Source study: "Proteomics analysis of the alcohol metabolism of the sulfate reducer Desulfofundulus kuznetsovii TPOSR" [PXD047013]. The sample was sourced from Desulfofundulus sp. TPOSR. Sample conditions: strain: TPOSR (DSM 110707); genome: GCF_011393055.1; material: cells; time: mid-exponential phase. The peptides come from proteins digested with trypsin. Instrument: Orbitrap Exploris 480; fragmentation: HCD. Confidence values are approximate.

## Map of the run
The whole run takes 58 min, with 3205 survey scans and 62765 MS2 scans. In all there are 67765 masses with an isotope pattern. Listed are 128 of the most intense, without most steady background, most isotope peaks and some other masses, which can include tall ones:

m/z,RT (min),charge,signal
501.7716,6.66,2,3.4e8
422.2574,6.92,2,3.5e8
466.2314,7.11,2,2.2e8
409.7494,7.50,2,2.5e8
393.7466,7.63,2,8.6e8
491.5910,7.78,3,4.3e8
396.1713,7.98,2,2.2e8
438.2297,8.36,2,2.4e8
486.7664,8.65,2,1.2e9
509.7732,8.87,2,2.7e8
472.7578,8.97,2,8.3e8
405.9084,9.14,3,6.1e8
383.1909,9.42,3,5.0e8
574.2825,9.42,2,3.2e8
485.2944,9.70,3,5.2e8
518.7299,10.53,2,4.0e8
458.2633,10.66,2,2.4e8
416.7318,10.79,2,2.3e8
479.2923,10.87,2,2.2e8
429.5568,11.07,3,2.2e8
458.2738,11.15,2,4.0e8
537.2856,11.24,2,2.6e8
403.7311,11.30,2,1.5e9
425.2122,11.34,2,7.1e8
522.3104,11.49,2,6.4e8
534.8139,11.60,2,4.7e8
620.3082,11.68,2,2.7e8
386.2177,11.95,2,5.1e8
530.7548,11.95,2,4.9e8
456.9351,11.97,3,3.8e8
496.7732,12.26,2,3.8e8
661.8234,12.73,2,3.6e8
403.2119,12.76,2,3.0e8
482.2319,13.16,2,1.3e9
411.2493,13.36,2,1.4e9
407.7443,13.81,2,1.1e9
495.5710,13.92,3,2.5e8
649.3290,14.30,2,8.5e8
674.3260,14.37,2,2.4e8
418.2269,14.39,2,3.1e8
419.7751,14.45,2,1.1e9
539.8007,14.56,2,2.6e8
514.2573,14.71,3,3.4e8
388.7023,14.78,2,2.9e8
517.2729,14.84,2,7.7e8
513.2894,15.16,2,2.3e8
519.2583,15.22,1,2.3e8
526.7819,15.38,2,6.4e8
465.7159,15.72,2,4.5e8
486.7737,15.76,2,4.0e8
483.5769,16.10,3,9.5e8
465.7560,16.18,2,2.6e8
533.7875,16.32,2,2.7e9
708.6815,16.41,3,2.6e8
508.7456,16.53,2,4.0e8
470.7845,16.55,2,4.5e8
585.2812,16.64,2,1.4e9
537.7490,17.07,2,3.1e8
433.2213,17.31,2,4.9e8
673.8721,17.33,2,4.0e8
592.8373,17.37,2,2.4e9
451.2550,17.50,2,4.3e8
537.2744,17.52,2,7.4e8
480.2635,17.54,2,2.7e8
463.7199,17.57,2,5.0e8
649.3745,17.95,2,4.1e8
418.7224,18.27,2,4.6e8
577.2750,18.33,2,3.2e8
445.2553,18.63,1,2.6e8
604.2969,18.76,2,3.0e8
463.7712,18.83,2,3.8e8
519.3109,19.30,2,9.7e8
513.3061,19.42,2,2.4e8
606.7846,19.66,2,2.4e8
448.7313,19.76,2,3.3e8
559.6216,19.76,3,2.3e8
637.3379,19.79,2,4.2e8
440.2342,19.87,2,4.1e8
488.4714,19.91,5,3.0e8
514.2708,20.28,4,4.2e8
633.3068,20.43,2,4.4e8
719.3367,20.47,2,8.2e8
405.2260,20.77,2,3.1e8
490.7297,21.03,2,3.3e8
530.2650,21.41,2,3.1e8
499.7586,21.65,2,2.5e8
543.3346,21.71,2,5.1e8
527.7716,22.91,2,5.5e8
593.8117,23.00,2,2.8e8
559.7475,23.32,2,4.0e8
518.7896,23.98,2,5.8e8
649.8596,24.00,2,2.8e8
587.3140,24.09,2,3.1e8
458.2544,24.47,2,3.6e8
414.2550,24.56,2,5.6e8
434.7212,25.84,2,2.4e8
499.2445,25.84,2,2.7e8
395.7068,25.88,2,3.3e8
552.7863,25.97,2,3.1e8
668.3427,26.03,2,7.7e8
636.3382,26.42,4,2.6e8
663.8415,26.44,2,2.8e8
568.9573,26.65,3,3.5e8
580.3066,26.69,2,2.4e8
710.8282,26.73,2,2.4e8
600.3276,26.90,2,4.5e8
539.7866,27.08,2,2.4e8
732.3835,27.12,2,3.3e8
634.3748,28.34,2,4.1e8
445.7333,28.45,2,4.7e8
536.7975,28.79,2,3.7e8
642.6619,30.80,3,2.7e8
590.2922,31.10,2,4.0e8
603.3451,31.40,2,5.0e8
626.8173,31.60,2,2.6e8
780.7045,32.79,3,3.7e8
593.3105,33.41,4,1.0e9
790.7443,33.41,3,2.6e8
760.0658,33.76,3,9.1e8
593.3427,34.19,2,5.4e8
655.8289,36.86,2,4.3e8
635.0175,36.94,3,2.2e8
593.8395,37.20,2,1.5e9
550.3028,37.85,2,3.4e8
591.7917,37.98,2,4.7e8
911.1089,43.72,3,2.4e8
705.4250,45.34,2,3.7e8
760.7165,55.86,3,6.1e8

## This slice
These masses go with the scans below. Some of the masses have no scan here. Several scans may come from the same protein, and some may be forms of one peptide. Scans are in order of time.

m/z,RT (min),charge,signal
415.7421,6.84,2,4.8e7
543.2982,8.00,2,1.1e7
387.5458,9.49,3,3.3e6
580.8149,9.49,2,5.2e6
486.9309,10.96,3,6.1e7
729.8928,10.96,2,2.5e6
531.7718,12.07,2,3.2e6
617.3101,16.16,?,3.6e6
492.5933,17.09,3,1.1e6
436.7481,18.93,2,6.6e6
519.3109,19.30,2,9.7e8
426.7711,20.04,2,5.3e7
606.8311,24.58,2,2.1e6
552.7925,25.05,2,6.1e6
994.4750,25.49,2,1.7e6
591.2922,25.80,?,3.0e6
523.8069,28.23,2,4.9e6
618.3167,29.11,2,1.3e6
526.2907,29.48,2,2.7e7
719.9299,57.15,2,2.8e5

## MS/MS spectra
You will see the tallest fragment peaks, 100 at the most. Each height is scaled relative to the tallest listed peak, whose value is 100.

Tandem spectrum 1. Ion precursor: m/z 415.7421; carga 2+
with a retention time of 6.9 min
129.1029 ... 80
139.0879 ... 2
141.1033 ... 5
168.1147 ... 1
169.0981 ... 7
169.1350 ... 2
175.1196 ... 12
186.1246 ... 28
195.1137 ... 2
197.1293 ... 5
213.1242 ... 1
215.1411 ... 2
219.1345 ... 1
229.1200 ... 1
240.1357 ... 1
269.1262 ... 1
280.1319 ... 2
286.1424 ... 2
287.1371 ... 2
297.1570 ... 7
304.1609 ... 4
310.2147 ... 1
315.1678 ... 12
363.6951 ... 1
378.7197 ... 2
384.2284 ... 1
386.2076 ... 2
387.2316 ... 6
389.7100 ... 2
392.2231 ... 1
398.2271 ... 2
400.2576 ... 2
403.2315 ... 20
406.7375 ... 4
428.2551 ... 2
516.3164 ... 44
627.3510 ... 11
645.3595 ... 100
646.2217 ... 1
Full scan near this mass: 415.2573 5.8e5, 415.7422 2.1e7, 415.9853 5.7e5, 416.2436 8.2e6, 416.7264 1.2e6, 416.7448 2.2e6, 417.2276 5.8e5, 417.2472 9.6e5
Peptide candidates: {"GKEIVER": "high"}
Protein: sulfate adenylyltransferase (SAMN02745219_03055, A0A1M6L4S9, Desulfofundulus thermosubterraneus)
Annotation: 175.1196 -> y1 | 304.1609 -> y2 | 403.2315 -> y3 | 516.3164 -> y4 | 645.3595 -> y5 | 387.2316 -> y6++ | 186.1246 -> b2 | 315.1678 -> b3 | 428.2551 -> b4 | 287.1371 -> y2-NH3 | 386.2076 -> y3-NH3 | 627.3510 -> y5-H2O | 378.7197 -> y6-NH3++ | 168.1147 -> b2-H2O | 169.0981 -> b2-NH3 | 297.1570 -> b3-H2O | 400.2576 -> a4 | 406.7375 -> precursor-H2O++ | 229.1200 -> int(VE)

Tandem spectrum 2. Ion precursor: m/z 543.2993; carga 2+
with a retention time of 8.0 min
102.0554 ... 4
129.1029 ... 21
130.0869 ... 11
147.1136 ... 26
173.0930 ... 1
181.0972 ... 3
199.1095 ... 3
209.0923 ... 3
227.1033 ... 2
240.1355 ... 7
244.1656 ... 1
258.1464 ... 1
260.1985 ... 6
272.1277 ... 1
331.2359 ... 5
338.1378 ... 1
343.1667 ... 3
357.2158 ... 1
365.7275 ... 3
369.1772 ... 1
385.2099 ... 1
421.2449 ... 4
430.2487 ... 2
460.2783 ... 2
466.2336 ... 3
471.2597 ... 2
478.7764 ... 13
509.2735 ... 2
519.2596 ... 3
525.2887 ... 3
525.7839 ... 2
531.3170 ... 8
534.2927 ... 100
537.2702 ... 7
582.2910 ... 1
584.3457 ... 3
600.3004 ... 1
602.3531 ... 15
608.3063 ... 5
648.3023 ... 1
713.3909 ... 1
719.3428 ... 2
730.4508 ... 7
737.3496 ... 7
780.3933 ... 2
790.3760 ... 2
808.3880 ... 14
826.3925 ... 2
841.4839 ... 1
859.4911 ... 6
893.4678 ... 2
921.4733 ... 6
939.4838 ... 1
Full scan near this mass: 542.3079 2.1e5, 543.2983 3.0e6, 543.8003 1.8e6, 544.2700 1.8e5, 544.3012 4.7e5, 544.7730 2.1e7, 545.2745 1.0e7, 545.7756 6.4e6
Peptide candidates: {"EPEKAAEAIK": "high"}
Protein: sulfate adenylyltransferase (SAMN02745219_03055, A0A1M6L4S9, Desulfofundulus thermosubterraneus)
Annotation: 147.1136 -> y1 | 260.1985 -> y2 | 331.2359 -> y3 | 460.2783 -> y4 | 531.3170 -> y5 | 602.3531 -> y6 | 730.4508 -> y7 | 365.7275 -> y7++ | 859.4911 -> y8 | 430.2487 -> y8++ | 478.7764 -> y9++ | 227.1033 -> b2 | 826.3925 -> b8 | 939.4838 -> b9 | 129.1029 -> y1-H2O | 130.0869 -> y1-NH3 | 584.3457 -> y6-H2O | 357.2158 -> y7-NH3++ | 841.4839 -> y8-H2O | 421.2449 -> y8-H2O++ | 209.0923 -> b2-H2O | 338.1378 -> b3-H2O | 466.2336 -> b4-H2O | 537.2702 -> b5-H2O | 608.3063 -> b6-H2O | 737.3496 -> b7-H2O | 369.1772 -> b7-H2O++ | 808.3880 -> b8-H2O | 921.4733 -> b9-H2O | 102.0554 -> a1 | 199.1095 -> a2 | 534.2927 -> precursor-H2O++ | 240.1355 -> int(EK-H2O) | 258.1464 -> int(EK) | 272.1277 -> int(AAE) | 385.2099 -> int(AEAI)

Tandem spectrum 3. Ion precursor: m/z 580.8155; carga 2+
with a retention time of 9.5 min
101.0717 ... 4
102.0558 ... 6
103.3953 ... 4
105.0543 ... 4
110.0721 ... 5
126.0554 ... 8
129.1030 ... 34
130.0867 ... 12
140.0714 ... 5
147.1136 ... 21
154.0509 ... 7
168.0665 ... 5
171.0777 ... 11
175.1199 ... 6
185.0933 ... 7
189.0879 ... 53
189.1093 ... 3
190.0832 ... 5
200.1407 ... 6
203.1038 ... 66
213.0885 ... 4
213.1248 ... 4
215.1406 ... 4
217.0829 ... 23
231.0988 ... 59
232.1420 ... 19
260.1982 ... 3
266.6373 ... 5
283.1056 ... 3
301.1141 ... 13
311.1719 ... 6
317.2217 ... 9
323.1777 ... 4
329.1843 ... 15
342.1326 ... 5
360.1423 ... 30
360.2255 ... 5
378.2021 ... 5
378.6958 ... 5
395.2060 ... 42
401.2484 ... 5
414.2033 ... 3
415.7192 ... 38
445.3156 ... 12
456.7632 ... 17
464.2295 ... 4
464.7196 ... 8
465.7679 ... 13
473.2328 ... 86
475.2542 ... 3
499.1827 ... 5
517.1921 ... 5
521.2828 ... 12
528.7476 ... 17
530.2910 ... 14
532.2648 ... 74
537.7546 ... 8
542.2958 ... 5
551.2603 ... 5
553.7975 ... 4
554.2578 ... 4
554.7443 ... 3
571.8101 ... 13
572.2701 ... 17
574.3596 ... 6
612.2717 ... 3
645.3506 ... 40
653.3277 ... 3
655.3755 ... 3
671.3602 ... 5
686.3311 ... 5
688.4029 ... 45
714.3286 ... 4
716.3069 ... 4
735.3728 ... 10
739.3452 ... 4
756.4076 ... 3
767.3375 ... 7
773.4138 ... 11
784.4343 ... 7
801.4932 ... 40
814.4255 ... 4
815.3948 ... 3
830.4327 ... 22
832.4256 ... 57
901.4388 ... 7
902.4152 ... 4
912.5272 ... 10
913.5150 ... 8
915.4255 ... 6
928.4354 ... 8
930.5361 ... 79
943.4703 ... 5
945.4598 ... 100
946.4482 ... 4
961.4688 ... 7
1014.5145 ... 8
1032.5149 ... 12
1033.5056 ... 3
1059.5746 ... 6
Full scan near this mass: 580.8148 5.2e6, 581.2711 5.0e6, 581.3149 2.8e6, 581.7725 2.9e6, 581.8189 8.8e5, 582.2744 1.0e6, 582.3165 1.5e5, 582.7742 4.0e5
Peptide candidates: {"TEEINEKGIK": "high"}
Protein: sulfate adenylyltransferase (SAMN02745219_03055, A0A1M6L4S9, Desulfofundulus thermosubterraneus)
Annotation: 147.1136 -> y1 | 260.1982 -> y2 | 317.2217 -> y3 | 445.3156 -> y4 | 574.3596 -> y5 | 688.4029 -> y6 | 801.4932 -> y7 | 401.2484 -> y7++ | 930.5361 -> y8 | 465.7679 -> y8++ | 1059.5746 -> y9 | 530.2910 -> y9++ | 231.0988 -> b2 | 360.1423 -> b3 | 716.3069 -> b6 | 901.4388 -> b8 | 1014.5145 -> b9 | 129.1030 -> y1-H2O | 130.0867 -> y1-NH3 | 912.5272 -> y8-H2O | 456.7632 -> y8-H2O++ | 521.2828 -> y9-H2O++ | 213.0885 -> b2-H2O | 342.1326 -> b3-H2O | 203.1038 -> a2 | 571.8101 -> precursor-H2O++ | 102.0558 -> Imm-E

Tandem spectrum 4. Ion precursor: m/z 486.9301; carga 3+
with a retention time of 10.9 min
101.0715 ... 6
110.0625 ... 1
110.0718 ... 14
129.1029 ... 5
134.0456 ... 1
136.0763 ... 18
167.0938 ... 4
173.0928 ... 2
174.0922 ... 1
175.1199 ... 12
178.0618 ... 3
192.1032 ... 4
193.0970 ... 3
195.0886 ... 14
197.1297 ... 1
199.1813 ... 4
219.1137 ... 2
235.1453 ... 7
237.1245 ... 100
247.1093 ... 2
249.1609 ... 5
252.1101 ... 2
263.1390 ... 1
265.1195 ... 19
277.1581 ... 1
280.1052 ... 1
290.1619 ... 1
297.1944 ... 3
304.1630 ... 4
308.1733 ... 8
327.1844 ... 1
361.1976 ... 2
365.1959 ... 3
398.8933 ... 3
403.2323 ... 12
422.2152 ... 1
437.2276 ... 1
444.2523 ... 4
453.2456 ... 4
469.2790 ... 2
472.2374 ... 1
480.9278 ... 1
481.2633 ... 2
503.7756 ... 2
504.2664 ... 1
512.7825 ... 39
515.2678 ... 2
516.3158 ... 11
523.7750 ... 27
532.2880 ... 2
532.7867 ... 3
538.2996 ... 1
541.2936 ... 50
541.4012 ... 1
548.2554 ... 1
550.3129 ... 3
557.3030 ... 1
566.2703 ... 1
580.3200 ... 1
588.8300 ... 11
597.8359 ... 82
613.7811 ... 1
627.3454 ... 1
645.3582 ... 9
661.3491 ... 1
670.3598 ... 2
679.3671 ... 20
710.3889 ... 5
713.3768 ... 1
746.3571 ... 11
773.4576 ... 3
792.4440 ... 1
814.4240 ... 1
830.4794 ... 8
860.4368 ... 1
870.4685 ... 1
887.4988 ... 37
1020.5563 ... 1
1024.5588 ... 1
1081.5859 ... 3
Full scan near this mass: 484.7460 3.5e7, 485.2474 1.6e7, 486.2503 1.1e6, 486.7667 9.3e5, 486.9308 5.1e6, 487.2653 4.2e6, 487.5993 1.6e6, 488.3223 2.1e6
Relative to scan 1, this peptide measures about 628.30 Da heavier. Shared peaks include that scan's y1, y2, y3, y4 and y5. Shifted by that mass: that scan's b2 to 814.4240 (b8 here).
Peptide candidates: {"TYIGHGGKEIVER": "high"}
Protein: sulfate adenylyltransferase (SAMN02745219_03055, A0A1M6L4S9, Desulfofundulus thermosubterraneus)
Annotation: 175.1199 -> y1 | 304.1630 -> y2 | 403.2323 -> y3 | 516.3158 -> y4 | 645.3582 -> y5 | 773.4576 -> y6 | 830.4794 -> y7 | 887.4988 -> y8 | 444.2523 -> y8++ | 1024.5588 -> y9 | 512.7825 -> y9++ | 1081.5859 -> y10 | 541.2936 -> y10++ | 361.1976 -> y10+++ | 597.8359 -> y11++ | 398.8933 -> y11+++ | 679.3671 -> y12++ | 453.2456 -> y12+++ | 265.1195 -> b2 | 814.4240 -> b8 | 472.2374 -> b9++ | 627.3454 -> y5-H2O | 870.4685 -> y8-NH3 | 503.7756 -> y9-H2O++ | 504.2664 -> y9-NH3++ | 532.2880 -> y10-H2O++ | 588.8300 -> y11-H2O++ | 670.3598 -> y12-H2O++ | 247.1093 -> b2-H2O | 237.1245 -> a2 | 480.9278 -> precursor-H2O+++ | 167.0938 -> int(GH-CO) | 195.0886 -> int(GH) | 249.1609 -> int(YI-CO) | 252.1101 -> int(GHG) | 277.1581 -> int(YI) | 308.1733 -> int(IGH) | 365.1959 -> int(IGHG) | 110.0718 -> Imm-H | 136.0763 -> Imm-Y | 481.2633 -> precursor-H2O+++ 13C | 532.7867 -> y10-H2O++ 13C

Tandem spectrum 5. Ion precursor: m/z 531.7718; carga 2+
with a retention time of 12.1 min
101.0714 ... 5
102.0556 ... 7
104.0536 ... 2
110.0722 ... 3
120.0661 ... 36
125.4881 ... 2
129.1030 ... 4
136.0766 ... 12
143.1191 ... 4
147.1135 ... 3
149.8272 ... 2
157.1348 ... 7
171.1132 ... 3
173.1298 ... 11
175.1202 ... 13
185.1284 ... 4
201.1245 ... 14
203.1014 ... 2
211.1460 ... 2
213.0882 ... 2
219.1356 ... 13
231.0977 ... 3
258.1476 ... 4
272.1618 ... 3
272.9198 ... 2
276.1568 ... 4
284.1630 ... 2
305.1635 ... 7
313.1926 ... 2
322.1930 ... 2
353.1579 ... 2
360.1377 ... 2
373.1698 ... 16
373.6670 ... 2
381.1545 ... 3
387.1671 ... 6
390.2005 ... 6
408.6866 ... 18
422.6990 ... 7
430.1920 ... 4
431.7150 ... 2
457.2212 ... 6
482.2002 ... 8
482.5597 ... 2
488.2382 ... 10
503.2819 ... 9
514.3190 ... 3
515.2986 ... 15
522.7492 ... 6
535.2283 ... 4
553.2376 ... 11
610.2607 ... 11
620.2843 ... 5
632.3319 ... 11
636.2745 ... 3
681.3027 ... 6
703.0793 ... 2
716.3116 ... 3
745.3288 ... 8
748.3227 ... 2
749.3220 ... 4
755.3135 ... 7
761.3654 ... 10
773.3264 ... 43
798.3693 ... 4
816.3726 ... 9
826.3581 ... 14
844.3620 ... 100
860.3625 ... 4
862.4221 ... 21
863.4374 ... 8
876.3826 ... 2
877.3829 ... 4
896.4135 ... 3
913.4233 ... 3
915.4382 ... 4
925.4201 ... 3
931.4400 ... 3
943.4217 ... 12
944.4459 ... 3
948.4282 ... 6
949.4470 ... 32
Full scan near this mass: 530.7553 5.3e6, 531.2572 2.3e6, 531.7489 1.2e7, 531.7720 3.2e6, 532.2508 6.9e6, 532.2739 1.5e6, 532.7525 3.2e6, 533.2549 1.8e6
Peptide candidates: {"ISTEEINEK": "high"}
Protein: sulfate adenylyltransferase (SAMN02745219_03055, A0A1M6L4S9, Desulfofundulus thermosubterraneus)
Annotation: 147.1135 -> y1 | 276.1568 -> y2 | 390.2005 -> y3 | 503.2819 -> y4 | 632.3319 -> y5 | 761.3654 -> y6 | 862.4221 -> y7 | 431.7150 -> y7++ | 949.4470 -> y8 | 201.1245 -> b2 | 129.1030 -> y1-H2O | 258.1476 -> y2-H2O | 373.1698 -> y3-NH3 | 931.4400 -> y8-H2O | 284.1630 -> b3-H2O | 173.1298 -> a2 | 102.0556 -> Imm-E

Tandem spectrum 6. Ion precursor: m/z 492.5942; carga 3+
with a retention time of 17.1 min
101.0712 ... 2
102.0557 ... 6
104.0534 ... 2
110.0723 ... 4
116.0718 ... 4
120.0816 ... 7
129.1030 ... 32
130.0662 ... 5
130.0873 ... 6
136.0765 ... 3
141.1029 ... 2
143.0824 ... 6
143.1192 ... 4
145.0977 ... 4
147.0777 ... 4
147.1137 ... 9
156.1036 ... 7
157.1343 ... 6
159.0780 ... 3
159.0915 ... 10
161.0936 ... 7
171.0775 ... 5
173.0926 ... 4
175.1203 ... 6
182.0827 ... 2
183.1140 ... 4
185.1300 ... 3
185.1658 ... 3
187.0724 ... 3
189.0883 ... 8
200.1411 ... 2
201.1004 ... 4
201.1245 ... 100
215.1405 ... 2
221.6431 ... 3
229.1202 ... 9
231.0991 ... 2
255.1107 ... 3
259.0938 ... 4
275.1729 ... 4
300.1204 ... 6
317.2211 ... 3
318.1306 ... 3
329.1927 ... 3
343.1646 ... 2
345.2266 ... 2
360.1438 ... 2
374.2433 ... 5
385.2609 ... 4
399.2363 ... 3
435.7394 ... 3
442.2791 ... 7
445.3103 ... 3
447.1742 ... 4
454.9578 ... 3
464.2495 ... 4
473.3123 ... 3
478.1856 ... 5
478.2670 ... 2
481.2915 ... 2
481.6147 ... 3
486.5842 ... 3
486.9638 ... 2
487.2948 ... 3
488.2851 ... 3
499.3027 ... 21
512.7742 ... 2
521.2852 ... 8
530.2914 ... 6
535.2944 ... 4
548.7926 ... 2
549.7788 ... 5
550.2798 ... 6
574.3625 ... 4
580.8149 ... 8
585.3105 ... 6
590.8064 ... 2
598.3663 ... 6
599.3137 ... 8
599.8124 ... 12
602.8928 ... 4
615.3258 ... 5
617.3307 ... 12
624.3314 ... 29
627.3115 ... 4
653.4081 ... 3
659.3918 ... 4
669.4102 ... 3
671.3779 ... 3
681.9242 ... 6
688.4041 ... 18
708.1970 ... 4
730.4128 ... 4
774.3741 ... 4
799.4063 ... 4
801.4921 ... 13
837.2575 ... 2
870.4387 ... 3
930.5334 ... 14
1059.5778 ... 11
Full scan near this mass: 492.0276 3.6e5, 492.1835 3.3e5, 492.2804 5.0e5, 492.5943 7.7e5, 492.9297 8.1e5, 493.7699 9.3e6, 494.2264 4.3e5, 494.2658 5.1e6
Relative to scan 3, the neutral mass is about 315.14 Da heavier. Shared peaks include that scan's y1, y3, y5, y6, y7, y8, y9 and y9++.
Peptide candidates: {"DISTEEINEKGIK": "high"}
Protein: sulfate adenylyltransferase (SAMN02745219_03055, A0A1M6L4S9, Desulfofundulus thermosubterraneus)
Annotation: 147.1137 -> y1 | 317.2211 -> y3 | 574.3625 -> y5 | 688.4041 -> y6 | 801.4921 -> y7 | 930.5334 -> y8 | 1059.5778 -> y9 | 530.2914 -> y9++ | 580.8149 -> y10++ | 624.3314 -> y11++ | 229.1202 -> b2 | 129.1030 -> y1-H2O | 130.0873 -> y1-NH3 | 671.3779 -> y6-NH3 | 521.2852 -> y9-H2O++ | 615.3258 -> y11-H2O++ | 201.1245 -> a2 | 300.1204 -> int(STE-H2O) | 318.1306 -> int(STE) | 360.1438 -> int(TEE) | 447.1742 -> int(STEE) | 102.0557 -> Imm-E

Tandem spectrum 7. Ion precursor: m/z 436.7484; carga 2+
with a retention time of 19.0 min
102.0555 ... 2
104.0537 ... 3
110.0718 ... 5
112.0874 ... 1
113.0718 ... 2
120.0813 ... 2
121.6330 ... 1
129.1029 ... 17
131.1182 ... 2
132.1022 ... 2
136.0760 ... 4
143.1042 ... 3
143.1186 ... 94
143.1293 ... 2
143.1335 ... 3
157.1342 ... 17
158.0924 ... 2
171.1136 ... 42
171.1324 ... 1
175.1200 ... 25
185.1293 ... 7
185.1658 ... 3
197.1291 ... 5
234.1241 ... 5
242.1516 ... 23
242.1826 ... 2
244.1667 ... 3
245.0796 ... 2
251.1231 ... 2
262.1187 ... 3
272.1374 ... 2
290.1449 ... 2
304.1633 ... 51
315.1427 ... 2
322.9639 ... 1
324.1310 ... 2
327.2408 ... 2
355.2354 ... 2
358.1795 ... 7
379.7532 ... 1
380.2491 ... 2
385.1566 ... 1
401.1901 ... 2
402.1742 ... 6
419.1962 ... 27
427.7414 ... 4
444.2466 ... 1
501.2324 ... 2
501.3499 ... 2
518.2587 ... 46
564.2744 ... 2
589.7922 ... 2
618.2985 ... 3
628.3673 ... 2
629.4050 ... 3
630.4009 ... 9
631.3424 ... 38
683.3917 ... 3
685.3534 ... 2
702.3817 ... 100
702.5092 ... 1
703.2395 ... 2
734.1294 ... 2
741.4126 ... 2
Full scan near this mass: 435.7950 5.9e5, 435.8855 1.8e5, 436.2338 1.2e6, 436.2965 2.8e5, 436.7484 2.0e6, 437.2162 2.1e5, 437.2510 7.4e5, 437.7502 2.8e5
Peptide candidates: {"GIALVDER": "high"}
Protein: CheW protein (SAMN02745219_02755, A0A1M6K151, Desulfofundulus thermosubterraneus)
Annotation: 175.1200 -> y1 | 304.1633 -> y2 | 518.2587 -> y4 | 631.3424 -> y5 | 702.3817 -> y6 | 171.1136 -> b2 | 242.1516 -> b3 | 355.2354 -> b4 | 158.0924 -> y1-NH3 | 501.2324 -> y4-NH3 | 251.1231 -> y4-NH3++ | 685.3534 -> y6-NH3 | 143.1186 -> a2 | 327.2408 -> a4 | 427.7414 -> precursor-H2O++ | 157.1342 -> int(IA-CO) | 185.1293 -> int(IA) | 245.0796 -> int(DE) | 102.0555 -> Imm-E | 112.0874 -> Imm-R-NH3

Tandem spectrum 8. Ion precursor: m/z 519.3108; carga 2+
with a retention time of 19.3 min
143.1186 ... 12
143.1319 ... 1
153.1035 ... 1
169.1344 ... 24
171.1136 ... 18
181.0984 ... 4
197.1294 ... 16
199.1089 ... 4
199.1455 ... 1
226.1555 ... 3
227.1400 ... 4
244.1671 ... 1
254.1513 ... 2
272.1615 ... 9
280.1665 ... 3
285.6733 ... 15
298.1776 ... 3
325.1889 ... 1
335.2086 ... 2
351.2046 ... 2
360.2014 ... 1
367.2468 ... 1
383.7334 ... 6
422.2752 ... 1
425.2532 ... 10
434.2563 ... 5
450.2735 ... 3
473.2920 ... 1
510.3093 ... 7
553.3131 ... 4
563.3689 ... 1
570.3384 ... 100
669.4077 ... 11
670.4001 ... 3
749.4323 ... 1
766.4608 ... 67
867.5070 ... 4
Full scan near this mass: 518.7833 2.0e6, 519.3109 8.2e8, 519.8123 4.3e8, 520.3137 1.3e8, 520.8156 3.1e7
Peptide candidates: {"GLTPVPIRGQ": "high"}
Protein: sulfate adenylyltransferase (SAMN02745219_03055, A0A1M6L4S9, Desulfofundulus thermosubterraneus)
Annotation: 360.2014 -> y3 | 570.3384 -> y5 | 285.6733 -> y5++ | 669.4077 -> y6 | 335.2086 -> y6++ | 766.4608 -> y7 | 383.7334 -> y7++ | 867.5070 -> y8 | 434.2563 -> y8++ | 171.1136 -> b2 | 272.1615 -> b3 | 553.3131 -> y5-NH3 | 749.4323 -> y7-NH3 | 425.2532 -> y8-H2O++ | 153.1035 -> b2-H2O | 254.1513 -> b3-H2O | 351.2046 -> b4-H2O | 450.2735 -> b5-H2O | 143.1186 -> a2 | 244.1671 -> a3 | 510.3093 -> precursor-H2O++ | 169.1344 -> int(PV-CO) | 181.0984 -> int(TP-H2O) | 197.1294 -> int(PV) | 199.1089 -> int(TP) | 280.1665 -> int(TPV-H2O) | 298.1776 -> int(TPV) | 367.2468 -> int(PIR) | 563.3689 -> int(PVPIR)

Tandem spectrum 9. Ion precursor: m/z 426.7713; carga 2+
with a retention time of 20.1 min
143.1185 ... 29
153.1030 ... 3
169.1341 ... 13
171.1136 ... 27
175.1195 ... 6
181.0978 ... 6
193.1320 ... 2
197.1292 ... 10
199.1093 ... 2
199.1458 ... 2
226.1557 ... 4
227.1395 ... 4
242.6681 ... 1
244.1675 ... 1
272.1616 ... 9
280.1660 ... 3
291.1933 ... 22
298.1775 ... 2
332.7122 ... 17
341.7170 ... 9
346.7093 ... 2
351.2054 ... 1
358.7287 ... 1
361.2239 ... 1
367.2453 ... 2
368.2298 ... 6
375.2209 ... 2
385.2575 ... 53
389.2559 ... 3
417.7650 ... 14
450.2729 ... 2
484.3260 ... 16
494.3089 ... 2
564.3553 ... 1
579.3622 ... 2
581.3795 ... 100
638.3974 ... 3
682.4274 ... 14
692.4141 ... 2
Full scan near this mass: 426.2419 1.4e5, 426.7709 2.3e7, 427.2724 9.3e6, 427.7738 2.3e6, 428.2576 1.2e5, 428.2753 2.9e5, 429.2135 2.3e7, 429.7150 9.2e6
Against scan 8, the neutral mass is about 185.08 Da lighter. The peaks in common include scan 8's b2 and b3. Shifted by that mass, divided by the ion's charge: scan 8's y3 to 175.1195 (y1 here), y5 to 385.2575 (y3 here), y6 to 484.3260 (y4 here), y6++ to 242.6681 (y4++ here), y7 to 581.3795 (y5 here).
Peptide candidates: {"GLTPVPIR": "high"}
Protein: sulfate adenylyltransferase (SAMN02745219_03055, A0A1M6L4S9, Desulfofundulus thermosubterraneus)
Annotation: 175.1195 -> y1 | 385.2575 -> y3 | 484.3260 -> y4 | 242.6681 -> y4++ | 581.3795 -> y5 | 291.1933 -> y5++ | 682.4274 -> y6 | 341.7170 -> y6++ | 171.1136 -> b2 | 272.1616 -> b3 | 367.2453 -> y3-H2O | 368.2298 -> y3-NH3 | 564.3553 -> y5-NH3 | 332.7122 -> y6-H2O++ | 389.2559 -> y7-H2O++ | 153.1030 -> b2-H2O | 351.2054 -> b4-H2O | 450.2729 -> b5-H2O | 143.1185 -> a2 | 244.1675 -> a3 | 417.7650 -> precursor-H2O++ | 169.1341 -> int(PV-CO) | 181.0978 -> int(TP-H2O) | 197.1292 -> int(PV) | 199.1093 -> int(TP) | 280.1660 -> int(TPV-H2O) | 298.1775 -> int(TPV)

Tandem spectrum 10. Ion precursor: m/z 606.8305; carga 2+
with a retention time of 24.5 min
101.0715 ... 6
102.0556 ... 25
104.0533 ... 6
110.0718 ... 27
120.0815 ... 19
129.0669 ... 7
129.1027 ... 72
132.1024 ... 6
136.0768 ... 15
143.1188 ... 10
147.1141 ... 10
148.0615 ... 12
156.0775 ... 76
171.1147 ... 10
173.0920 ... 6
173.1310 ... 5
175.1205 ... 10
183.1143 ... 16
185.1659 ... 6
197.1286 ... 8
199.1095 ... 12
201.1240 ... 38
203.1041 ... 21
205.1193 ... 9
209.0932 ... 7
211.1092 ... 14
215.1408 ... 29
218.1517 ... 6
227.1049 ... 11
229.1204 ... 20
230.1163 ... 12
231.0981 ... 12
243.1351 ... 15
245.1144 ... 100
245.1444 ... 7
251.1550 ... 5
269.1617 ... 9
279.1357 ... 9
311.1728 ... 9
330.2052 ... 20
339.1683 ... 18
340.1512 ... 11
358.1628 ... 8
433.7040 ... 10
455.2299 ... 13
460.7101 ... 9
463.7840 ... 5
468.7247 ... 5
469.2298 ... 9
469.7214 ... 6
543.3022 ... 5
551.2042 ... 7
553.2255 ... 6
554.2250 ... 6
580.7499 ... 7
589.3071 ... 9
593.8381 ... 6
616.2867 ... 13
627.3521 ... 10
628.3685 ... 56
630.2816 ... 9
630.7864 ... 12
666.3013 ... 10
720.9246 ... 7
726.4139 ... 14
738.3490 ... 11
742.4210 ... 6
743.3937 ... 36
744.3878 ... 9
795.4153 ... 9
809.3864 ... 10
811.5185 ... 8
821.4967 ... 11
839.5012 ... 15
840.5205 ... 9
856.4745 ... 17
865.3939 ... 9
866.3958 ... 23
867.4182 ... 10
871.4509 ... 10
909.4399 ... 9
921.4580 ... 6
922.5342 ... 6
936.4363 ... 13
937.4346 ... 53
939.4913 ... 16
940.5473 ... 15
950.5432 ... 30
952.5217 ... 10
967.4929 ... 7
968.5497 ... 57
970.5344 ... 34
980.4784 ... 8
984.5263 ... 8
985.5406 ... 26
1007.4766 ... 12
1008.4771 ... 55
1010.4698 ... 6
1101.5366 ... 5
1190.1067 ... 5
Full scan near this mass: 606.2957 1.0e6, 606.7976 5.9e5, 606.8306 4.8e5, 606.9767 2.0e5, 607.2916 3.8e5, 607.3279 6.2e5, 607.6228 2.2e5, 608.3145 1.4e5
Peptide candidates: {"EIVERVLEPE": "high"}
Protein: sulfate adenylyltransferase (SAMN02745219_03055, A0A1M6L4S9, Desulfofundulus thermosubterraneus)
Annotation: 148.0615 -> y1 | 245.1144 -> y2 | 742.4210 -> y6 | 871.4509 -> y7 | 970.5344 -> y8 | 243.1351 -> b2 | 627.3521 -> b5 | 726.4139 -> b6 | 839.5012 -> b7 | 968.5497 -> b8 | 227.1049 -> y2-H2O | 469.2298 -> y4-H2O | 952.5217 -> y8-H2O | 821.4967 -> b7-H2O | 950.5432 -> b8-H2O | 102.0556 -> a1 | 215.1408 -> a2 | 940.5473 -> a8

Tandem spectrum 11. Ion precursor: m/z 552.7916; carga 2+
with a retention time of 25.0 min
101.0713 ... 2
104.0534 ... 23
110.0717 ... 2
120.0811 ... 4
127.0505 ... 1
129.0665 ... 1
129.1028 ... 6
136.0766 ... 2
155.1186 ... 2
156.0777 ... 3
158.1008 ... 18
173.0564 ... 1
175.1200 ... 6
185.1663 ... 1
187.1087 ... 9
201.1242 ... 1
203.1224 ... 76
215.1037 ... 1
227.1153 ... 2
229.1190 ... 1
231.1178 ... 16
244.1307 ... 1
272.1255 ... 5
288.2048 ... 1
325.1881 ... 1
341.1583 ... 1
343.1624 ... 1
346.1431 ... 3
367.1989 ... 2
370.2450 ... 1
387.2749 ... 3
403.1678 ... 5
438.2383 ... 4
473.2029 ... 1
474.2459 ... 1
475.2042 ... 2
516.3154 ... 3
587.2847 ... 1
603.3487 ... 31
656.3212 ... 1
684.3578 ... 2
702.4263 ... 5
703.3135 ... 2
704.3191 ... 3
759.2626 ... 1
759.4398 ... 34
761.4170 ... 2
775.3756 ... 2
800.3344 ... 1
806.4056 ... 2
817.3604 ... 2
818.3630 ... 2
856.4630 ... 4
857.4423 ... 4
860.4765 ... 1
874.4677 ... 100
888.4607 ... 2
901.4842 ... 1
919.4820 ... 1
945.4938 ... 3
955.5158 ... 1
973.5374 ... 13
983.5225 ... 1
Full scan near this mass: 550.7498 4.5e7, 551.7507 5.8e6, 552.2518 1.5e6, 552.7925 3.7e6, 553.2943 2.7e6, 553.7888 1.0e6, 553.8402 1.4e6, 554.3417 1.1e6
Peptide candidates: {"MVDGVSEVLR": "high"}
Protein: CheW protein (SAMN02745219_02755, A0A1M6K151, Desulfofundulus thermosubterraneus)
Annotation: 175.1200 -> y1 | 288.2048 -> y2 | 387.2749 -> y3 | 516.3154 -> y4 | 603.3487 -> y5 | 759.4398 -> y7 | 874.4677 -> y8 | 973.5374 -> y9 | 231.1178 -> b2 | 346.1431 -> b3 | 403.1678 -> b4 | 370.2450 -> y3-NH3 | 856.4630 -> y8-H2O | 857.4423 -> y8-NH3 | 203.1224 -> a2 | 173.0564 -> int(DG) | 187.1087 -> int(VS) | 201.1242 -> int(EV-CO) | 215.1037 -> int(VD) | 229.1190 -> int(EV) | 244.1307 -> int(GVS) | 272.1255 -> int(VDG) | 104.0534 -> Imm-M

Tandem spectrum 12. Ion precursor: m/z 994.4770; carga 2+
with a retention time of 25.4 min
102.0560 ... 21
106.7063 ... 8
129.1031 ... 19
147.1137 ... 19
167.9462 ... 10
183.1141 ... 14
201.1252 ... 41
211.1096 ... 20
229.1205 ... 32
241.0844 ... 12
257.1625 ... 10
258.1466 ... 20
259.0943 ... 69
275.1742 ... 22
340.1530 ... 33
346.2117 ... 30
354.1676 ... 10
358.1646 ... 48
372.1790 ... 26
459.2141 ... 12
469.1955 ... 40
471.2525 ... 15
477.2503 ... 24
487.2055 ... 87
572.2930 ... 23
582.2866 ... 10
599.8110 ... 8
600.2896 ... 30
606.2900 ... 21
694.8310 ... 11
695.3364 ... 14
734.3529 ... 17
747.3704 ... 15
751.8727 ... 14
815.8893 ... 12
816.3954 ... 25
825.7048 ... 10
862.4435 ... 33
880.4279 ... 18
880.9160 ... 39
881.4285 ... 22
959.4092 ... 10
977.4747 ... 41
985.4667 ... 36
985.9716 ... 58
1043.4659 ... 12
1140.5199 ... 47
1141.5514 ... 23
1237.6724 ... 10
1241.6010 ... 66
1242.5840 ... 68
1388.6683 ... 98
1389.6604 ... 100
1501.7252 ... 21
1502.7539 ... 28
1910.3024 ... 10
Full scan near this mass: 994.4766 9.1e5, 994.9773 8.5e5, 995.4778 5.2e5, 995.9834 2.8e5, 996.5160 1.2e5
Peptide candidates: {"EVEEIFTYDKQEMAQK": "high"}
Protein: sulfate adenylyltransferase (SAMN02745219_03055, A0A1M6L4S9, Desulfofundulus thermosubterraneus)
Annotation: 147.1137 -> y1 | 275.1742 -> y2 | 346.2117 -> y3 | 477.2503 -> y4 | 606.2900 -> y5 | 734.3529 -> y6 | 862.4435 -> y7 | 977.4747 -> y8 | 1140.5199 -> y9 | 1241.6010 -> y10 | 1388.6683 -> y11 | 694.8310 -> y11++ | 1501.7252 -> y12 | 815.8893 -> y13++ | 880.4279 -> y14++ | 229.1205 -> b2 | 358.1646 -> b3 | 487.2055 -> b4 | 600.2896 -> b5 | 747.3704 -> b6 | 129.1031 -> y1-H2O | 257.1625 -> y2-H2O | 258.1466 -> y2-NH3 | 211.1096 -> b2-H2O | 340.1530 -> b3-H2O | 469.1955 -> b4-H2O | 582.2866 -> b5-H2O | 102.0560 -> a1 | 201.1252 -> a2 | 572.2930 -> a5 | 985.4667 -> precursor-H2O++ | 985.9716 -> precursor-NH3++ | 241.0844 -> int(EE-H2O) | 259.0943 -> int(EE) | 354.1676 -> int(EEI-H2O) | 372.1790 -> int(EEI) | 695.3364 -> y11++ 13C | 1389.6604 -> y11 13C

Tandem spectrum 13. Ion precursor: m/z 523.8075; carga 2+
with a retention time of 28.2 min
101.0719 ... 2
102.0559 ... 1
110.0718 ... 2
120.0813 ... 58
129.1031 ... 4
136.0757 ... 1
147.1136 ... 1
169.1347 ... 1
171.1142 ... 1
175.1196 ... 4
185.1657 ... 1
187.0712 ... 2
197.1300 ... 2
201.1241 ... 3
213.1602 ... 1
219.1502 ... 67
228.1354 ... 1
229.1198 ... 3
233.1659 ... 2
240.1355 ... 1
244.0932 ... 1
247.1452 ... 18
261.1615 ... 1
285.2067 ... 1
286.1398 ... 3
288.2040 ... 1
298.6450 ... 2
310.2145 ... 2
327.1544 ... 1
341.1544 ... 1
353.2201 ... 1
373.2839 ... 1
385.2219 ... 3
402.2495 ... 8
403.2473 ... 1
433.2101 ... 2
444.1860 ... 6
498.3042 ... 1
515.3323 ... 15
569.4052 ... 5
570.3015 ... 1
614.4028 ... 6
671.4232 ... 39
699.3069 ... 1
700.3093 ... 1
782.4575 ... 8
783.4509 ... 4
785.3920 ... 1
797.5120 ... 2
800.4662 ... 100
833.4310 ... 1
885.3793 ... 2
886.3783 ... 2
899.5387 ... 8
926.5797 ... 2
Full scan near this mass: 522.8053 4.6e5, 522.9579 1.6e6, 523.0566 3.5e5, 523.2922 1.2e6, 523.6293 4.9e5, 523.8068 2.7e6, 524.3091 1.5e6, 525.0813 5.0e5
Peptide candidates: {"FVEGVINLR": "high"}
Protein: CheW protein (SAMN02745219_02755, A0A1M6K151, Desulfofundulus thermosubterraneus)
Annotation: 175.1196 -> y1 | 288.2040 -> y2 | 402.2495 -> y3 | 515.3323 -> y4 | 614.4028 -> y5 | 671.4232 -> y6 | 800.4662 -> y7 | 899.5387 -> y8 | 247.1452 -> b2 | 433.2101 -> b4 | 385.2219 -> y3-NH3 | 498.3042 -> y4-NH3 | 782.4575 -> y7-H2O | 219.1502 -> a2 | 185.1657 -> int(VI-CO) | 187.0712 -> int(EG) | 201.1241 -> int(VE-CO) | 213.1602 -> int(VI) | 228.1354 -> int(IN) | 229.1198 -> int(VE) | 286.1398 -> int(VEG) | 102.0559 -> Imm-E | 120.0813 -> Imm-F

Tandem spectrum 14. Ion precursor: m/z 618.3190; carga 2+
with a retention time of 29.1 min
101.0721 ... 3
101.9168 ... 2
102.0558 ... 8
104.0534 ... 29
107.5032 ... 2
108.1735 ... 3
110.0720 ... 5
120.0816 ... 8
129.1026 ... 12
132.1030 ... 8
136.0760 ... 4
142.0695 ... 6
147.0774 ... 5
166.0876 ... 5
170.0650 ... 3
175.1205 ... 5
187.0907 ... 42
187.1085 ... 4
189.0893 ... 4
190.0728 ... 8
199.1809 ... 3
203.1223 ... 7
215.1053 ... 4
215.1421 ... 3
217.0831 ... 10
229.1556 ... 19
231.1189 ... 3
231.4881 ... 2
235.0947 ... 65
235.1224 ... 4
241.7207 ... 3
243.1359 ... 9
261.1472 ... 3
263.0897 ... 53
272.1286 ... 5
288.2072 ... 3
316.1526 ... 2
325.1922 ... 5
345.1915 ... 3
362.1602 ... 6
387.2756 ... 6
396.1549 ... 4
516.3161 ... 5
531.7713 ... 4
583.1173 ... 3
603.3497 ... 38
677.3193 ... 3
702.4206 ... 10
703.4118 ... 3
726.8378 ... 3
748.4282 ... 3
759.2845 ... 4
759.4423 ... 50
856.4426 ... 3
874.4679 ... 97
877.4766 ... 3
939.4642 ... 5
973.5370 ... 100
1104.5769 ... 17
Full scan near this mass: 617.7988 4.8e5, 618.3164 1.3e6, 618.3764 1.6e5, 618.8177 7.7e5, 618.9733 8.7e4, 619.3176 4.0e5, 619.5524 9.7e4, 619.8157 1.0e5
Relative to scan 11, this peptide measures about 131.05 Da heavier. Recurring here: scan 11's y1, y2, y3, y4, y5, y7, y8 and y9.
Peptide candidates: {"MMVDGVSEVLR": "fairly high"}
Protein: CheW protein (SAMN02745219_02755, A0A1M6K151, Desulfofundulus thermosubterraneus)
Annotation: 175.1205 -> y1 | 288.2072 -> y2 | 387.2756 -> y3 | 516.3161 -> y4 | 603.3497 -> y5 | 702.4206 -> y6 | 759.4423 -> y7 | 874.4679 -> y8 | 973.5370 -> y9 | 1104.5769 -> y10 | 263.0897 -> b2 | 362.1602 -> b3 | 235.0947 -> a2 | 187.1085 -> int(VS) | 189.0893 -> int(SE-CO) | 203.1223 -> int(MV-CO) | 215.1053 -> int(VD) | 217.0831 -> int(SE) | 231.1189 -> int(MV) | 272.1286 -> int(VDG) | 316.1526 -> int(VSE) | 102.0558 -> Imm-E | 104.0534 -> Imm-M

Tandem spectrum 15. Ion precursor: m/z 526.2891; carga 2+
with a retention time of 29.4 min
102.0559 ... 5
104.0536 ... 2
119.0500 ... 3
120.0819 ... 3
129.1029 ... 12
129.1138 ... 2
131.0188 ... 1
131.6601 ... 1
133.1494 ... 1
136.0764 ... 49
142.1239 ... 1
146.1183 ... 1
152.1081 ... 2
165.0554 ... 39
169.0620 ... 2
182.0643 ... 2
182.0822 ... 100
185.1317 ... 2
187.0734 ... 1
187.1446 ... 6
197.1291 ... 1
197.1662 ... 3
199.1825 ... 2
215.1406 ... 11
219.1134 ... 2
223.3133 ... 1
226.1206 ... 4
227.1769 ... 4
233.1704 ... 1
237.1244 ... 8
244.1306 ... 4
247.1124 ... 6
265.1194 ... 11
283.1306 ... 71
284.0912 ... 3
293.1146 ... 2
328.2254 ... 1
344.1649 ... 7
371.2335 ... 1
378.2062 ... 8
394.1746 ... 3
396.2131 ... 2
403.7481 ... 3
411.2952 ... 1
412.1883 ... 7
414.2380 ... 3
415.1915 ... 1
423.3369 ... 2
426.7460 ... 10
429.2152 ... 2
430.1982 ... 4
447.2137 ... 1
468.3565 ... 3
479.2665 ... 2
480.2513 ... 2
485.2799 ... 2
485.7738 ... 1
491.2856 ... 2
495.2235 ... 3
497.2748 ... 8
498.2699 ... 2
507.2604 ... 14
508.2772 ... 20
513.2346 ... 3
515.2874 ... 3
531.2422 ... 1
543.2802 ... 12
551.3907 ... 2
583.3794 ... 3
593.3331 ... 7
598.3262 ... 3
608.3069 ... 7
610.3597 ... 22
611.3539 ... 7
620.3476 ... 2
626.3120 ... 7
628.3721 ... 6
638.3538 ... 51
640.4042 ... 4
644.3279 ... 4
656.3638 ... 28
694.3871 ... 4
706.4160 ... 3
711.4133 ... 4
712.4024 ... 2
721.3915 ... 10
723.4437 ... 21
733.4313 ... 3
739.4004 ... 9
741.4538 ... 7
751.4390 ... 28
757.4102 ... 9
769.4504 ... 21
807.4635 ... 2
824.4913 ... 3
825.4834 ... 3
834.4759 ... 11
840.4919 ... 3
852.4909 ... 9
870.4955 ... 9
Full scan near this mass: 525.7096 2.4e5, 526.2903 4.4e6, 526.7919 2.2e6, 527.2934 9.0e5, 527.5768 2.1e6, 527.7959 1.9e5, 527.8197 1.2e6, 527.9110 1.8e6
Peptide candidates: {"EGDKLLLTY": "high"}
Protein: sulfate adenylyltransferase (SAMN02745219_03055, A0A1M6L4S9, Desulfofundulus thermosubterraneus)
Annotation: 182.0822 -> y1 | 283.1306 -> y2 | 396.2131 -> y3 | 187.0734 -> b2 | 430.1982 -> b4 | 543.2802 -> b5 | 656.3638 -> b6 | 769.4504 -> b7 | 870.4955 -> b8 | 265.1194 -> y2-H2O | 378.2062 -> y3-H2O | 491.2856 -> y4-H2O | 169.0620 -> b2-H2O | 284.0912 -> b3-H2O | 412.1883 -> b4-H2O | 638.3538 -> b6-H2O | 751.4390 -> b7-H2O | 852.4909 -> b8-H2O | 426.7460 -> b8-H2O++ | 102.0559 -> a1 | 515.2874 -> a5 | 628.3721 -> a6 | 741.4538 -> a7 | 187.1446 -> int(LT-CO) | 197.1291 -> int(LT-H2O) | 199.1825 -> int(LL-CO) | 215.1406 -> int(LT) | 227.1769 -> int(LL) | 244.1306 -> int(DK) | 328.2254 -> int(LLT) | 414.2380 -> int(GDKL) | 468.3565 -> int(KLLL) | 136.0764 -> Imm-Y

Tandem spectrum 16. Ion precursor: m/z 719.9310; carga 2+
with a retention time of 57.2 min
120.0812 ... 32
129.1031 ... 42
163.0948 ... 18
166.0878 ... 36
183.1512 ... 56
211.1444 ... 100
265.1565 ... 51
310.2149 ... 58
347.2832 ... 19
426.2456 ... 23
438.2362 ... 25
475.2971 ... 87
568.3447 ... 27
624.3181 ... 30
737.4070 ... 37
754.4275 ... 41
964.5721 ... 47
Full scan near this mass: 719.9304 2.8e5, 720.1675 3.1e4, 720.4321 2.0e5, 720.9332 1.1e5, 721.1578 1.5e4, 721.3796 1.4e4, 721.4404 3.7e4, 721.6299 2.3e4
Peptide candidates: {"LANGVLWPIPIVF": "fairly high"}
Protein: sulfate adenylyltransferase (SAMN02745219_03055, A0A1M6L4S9, Desulfofundulus thermosubterraneus)
Annotation: 166.0878 -> y1 | 265.1565 -> y2 | 475.2971 -> y4 | 568.3447 -> b6 | 754.4275 -> b7 | 964.5721 -> b9 | 438.2362 -> b5-NH3 | 737.4070 -> b7-NH3 | 183.1512 -> int(PI-CO) | 211.1444 -> int(PI) | 310.2149 -> int(PIV) | 120.0812 -> Imm-F

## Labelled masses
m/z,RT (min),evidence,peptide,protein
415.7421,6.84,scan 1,GKEIVER,sulfate adenylyltransferase (A0A1M6L4S9)
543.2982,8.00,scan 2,EPEKAAEAIK,sulfate adenylyltransferase (A0A1M6L4S9)
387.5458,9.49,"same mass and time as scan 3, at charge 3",TEEINEKGIK,sulfate adenylyltransferase (A0A1M6L4S9)
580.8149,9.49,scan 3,TEEINEKGIK,sulfate adenylyltransferase (A0A1M6L4S9)
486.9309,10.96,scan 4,TYIGHGGKEIVER,sulfate adenylyltransferase (A0A1M6L4S9)
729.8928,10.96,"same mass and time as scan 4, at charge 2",TYIGHGGKEIVER,sulfate adenylyltransferase (A0A1M6L4S9)
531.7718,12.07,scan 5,ISTEEINEK,sulfate adenylyltransferase (A0A1M6L4S9)
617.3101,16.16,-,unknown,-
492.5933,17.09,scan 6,DISTEEINEKGIK,sulfate adenylyltransferase (A0A1M6L4S9)
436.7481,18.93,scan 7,GIALVDER,CheW protein (A0A1M6K151)
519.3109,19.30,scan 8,GLTPVPIRGQ,sulfate adenylyltransferase (A0A1M6L4S9)
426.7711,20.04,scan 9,GLTPVPIR,sulfate adenylyltransferase (A0A1M6L4S9)
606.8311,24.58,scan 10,EIVERVLEPE,sulfate adenylyltransferase (A0A1M6L4S9)
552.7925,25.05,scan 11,MVDGVSEVLR,CheW protein (A0A1M6K151)
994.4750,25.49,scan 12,EVEEIFTYDKQEMAQK,sulfate adenylyltransferase (A0A1M6L4S9)
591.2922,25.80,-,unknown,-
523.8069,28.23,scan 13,FVEGVINLR,CheW protein (A0A1M6K151)
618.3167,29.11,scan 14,MMVDGVSEVLR,CheW protein (A0A1M6K151)
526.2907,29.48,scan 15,EGDKLLLTY,sulfate adenylyltransferase (A0A1M6L4S9)
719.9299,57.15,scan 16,LANGVLWPIPIVF,sulfate adenylyltransferase (A0A1M6L4S9)

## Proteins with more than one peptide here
- Scans 1, 2, 3, 4, 5, 6, 8, 9, 10, 12, 15 and 16: 12 peptides of sulfate adenylyltransferase (SAMN02745219_03055, A0A1M6L4S9, Desulfofundulus thermosubterraneus). These scans cover residues 2-36, 70-104 and 113-128 of its 420 residues.
- Scans 7, 11, 13 and 14: 4 peptides of CheW protein (SAMN02745219_02755, A0A1M6K151, Desulfofundulus thermosubterraneus). These scans cover residues 46-54, 92-102 and 125-132 of its 164 residues.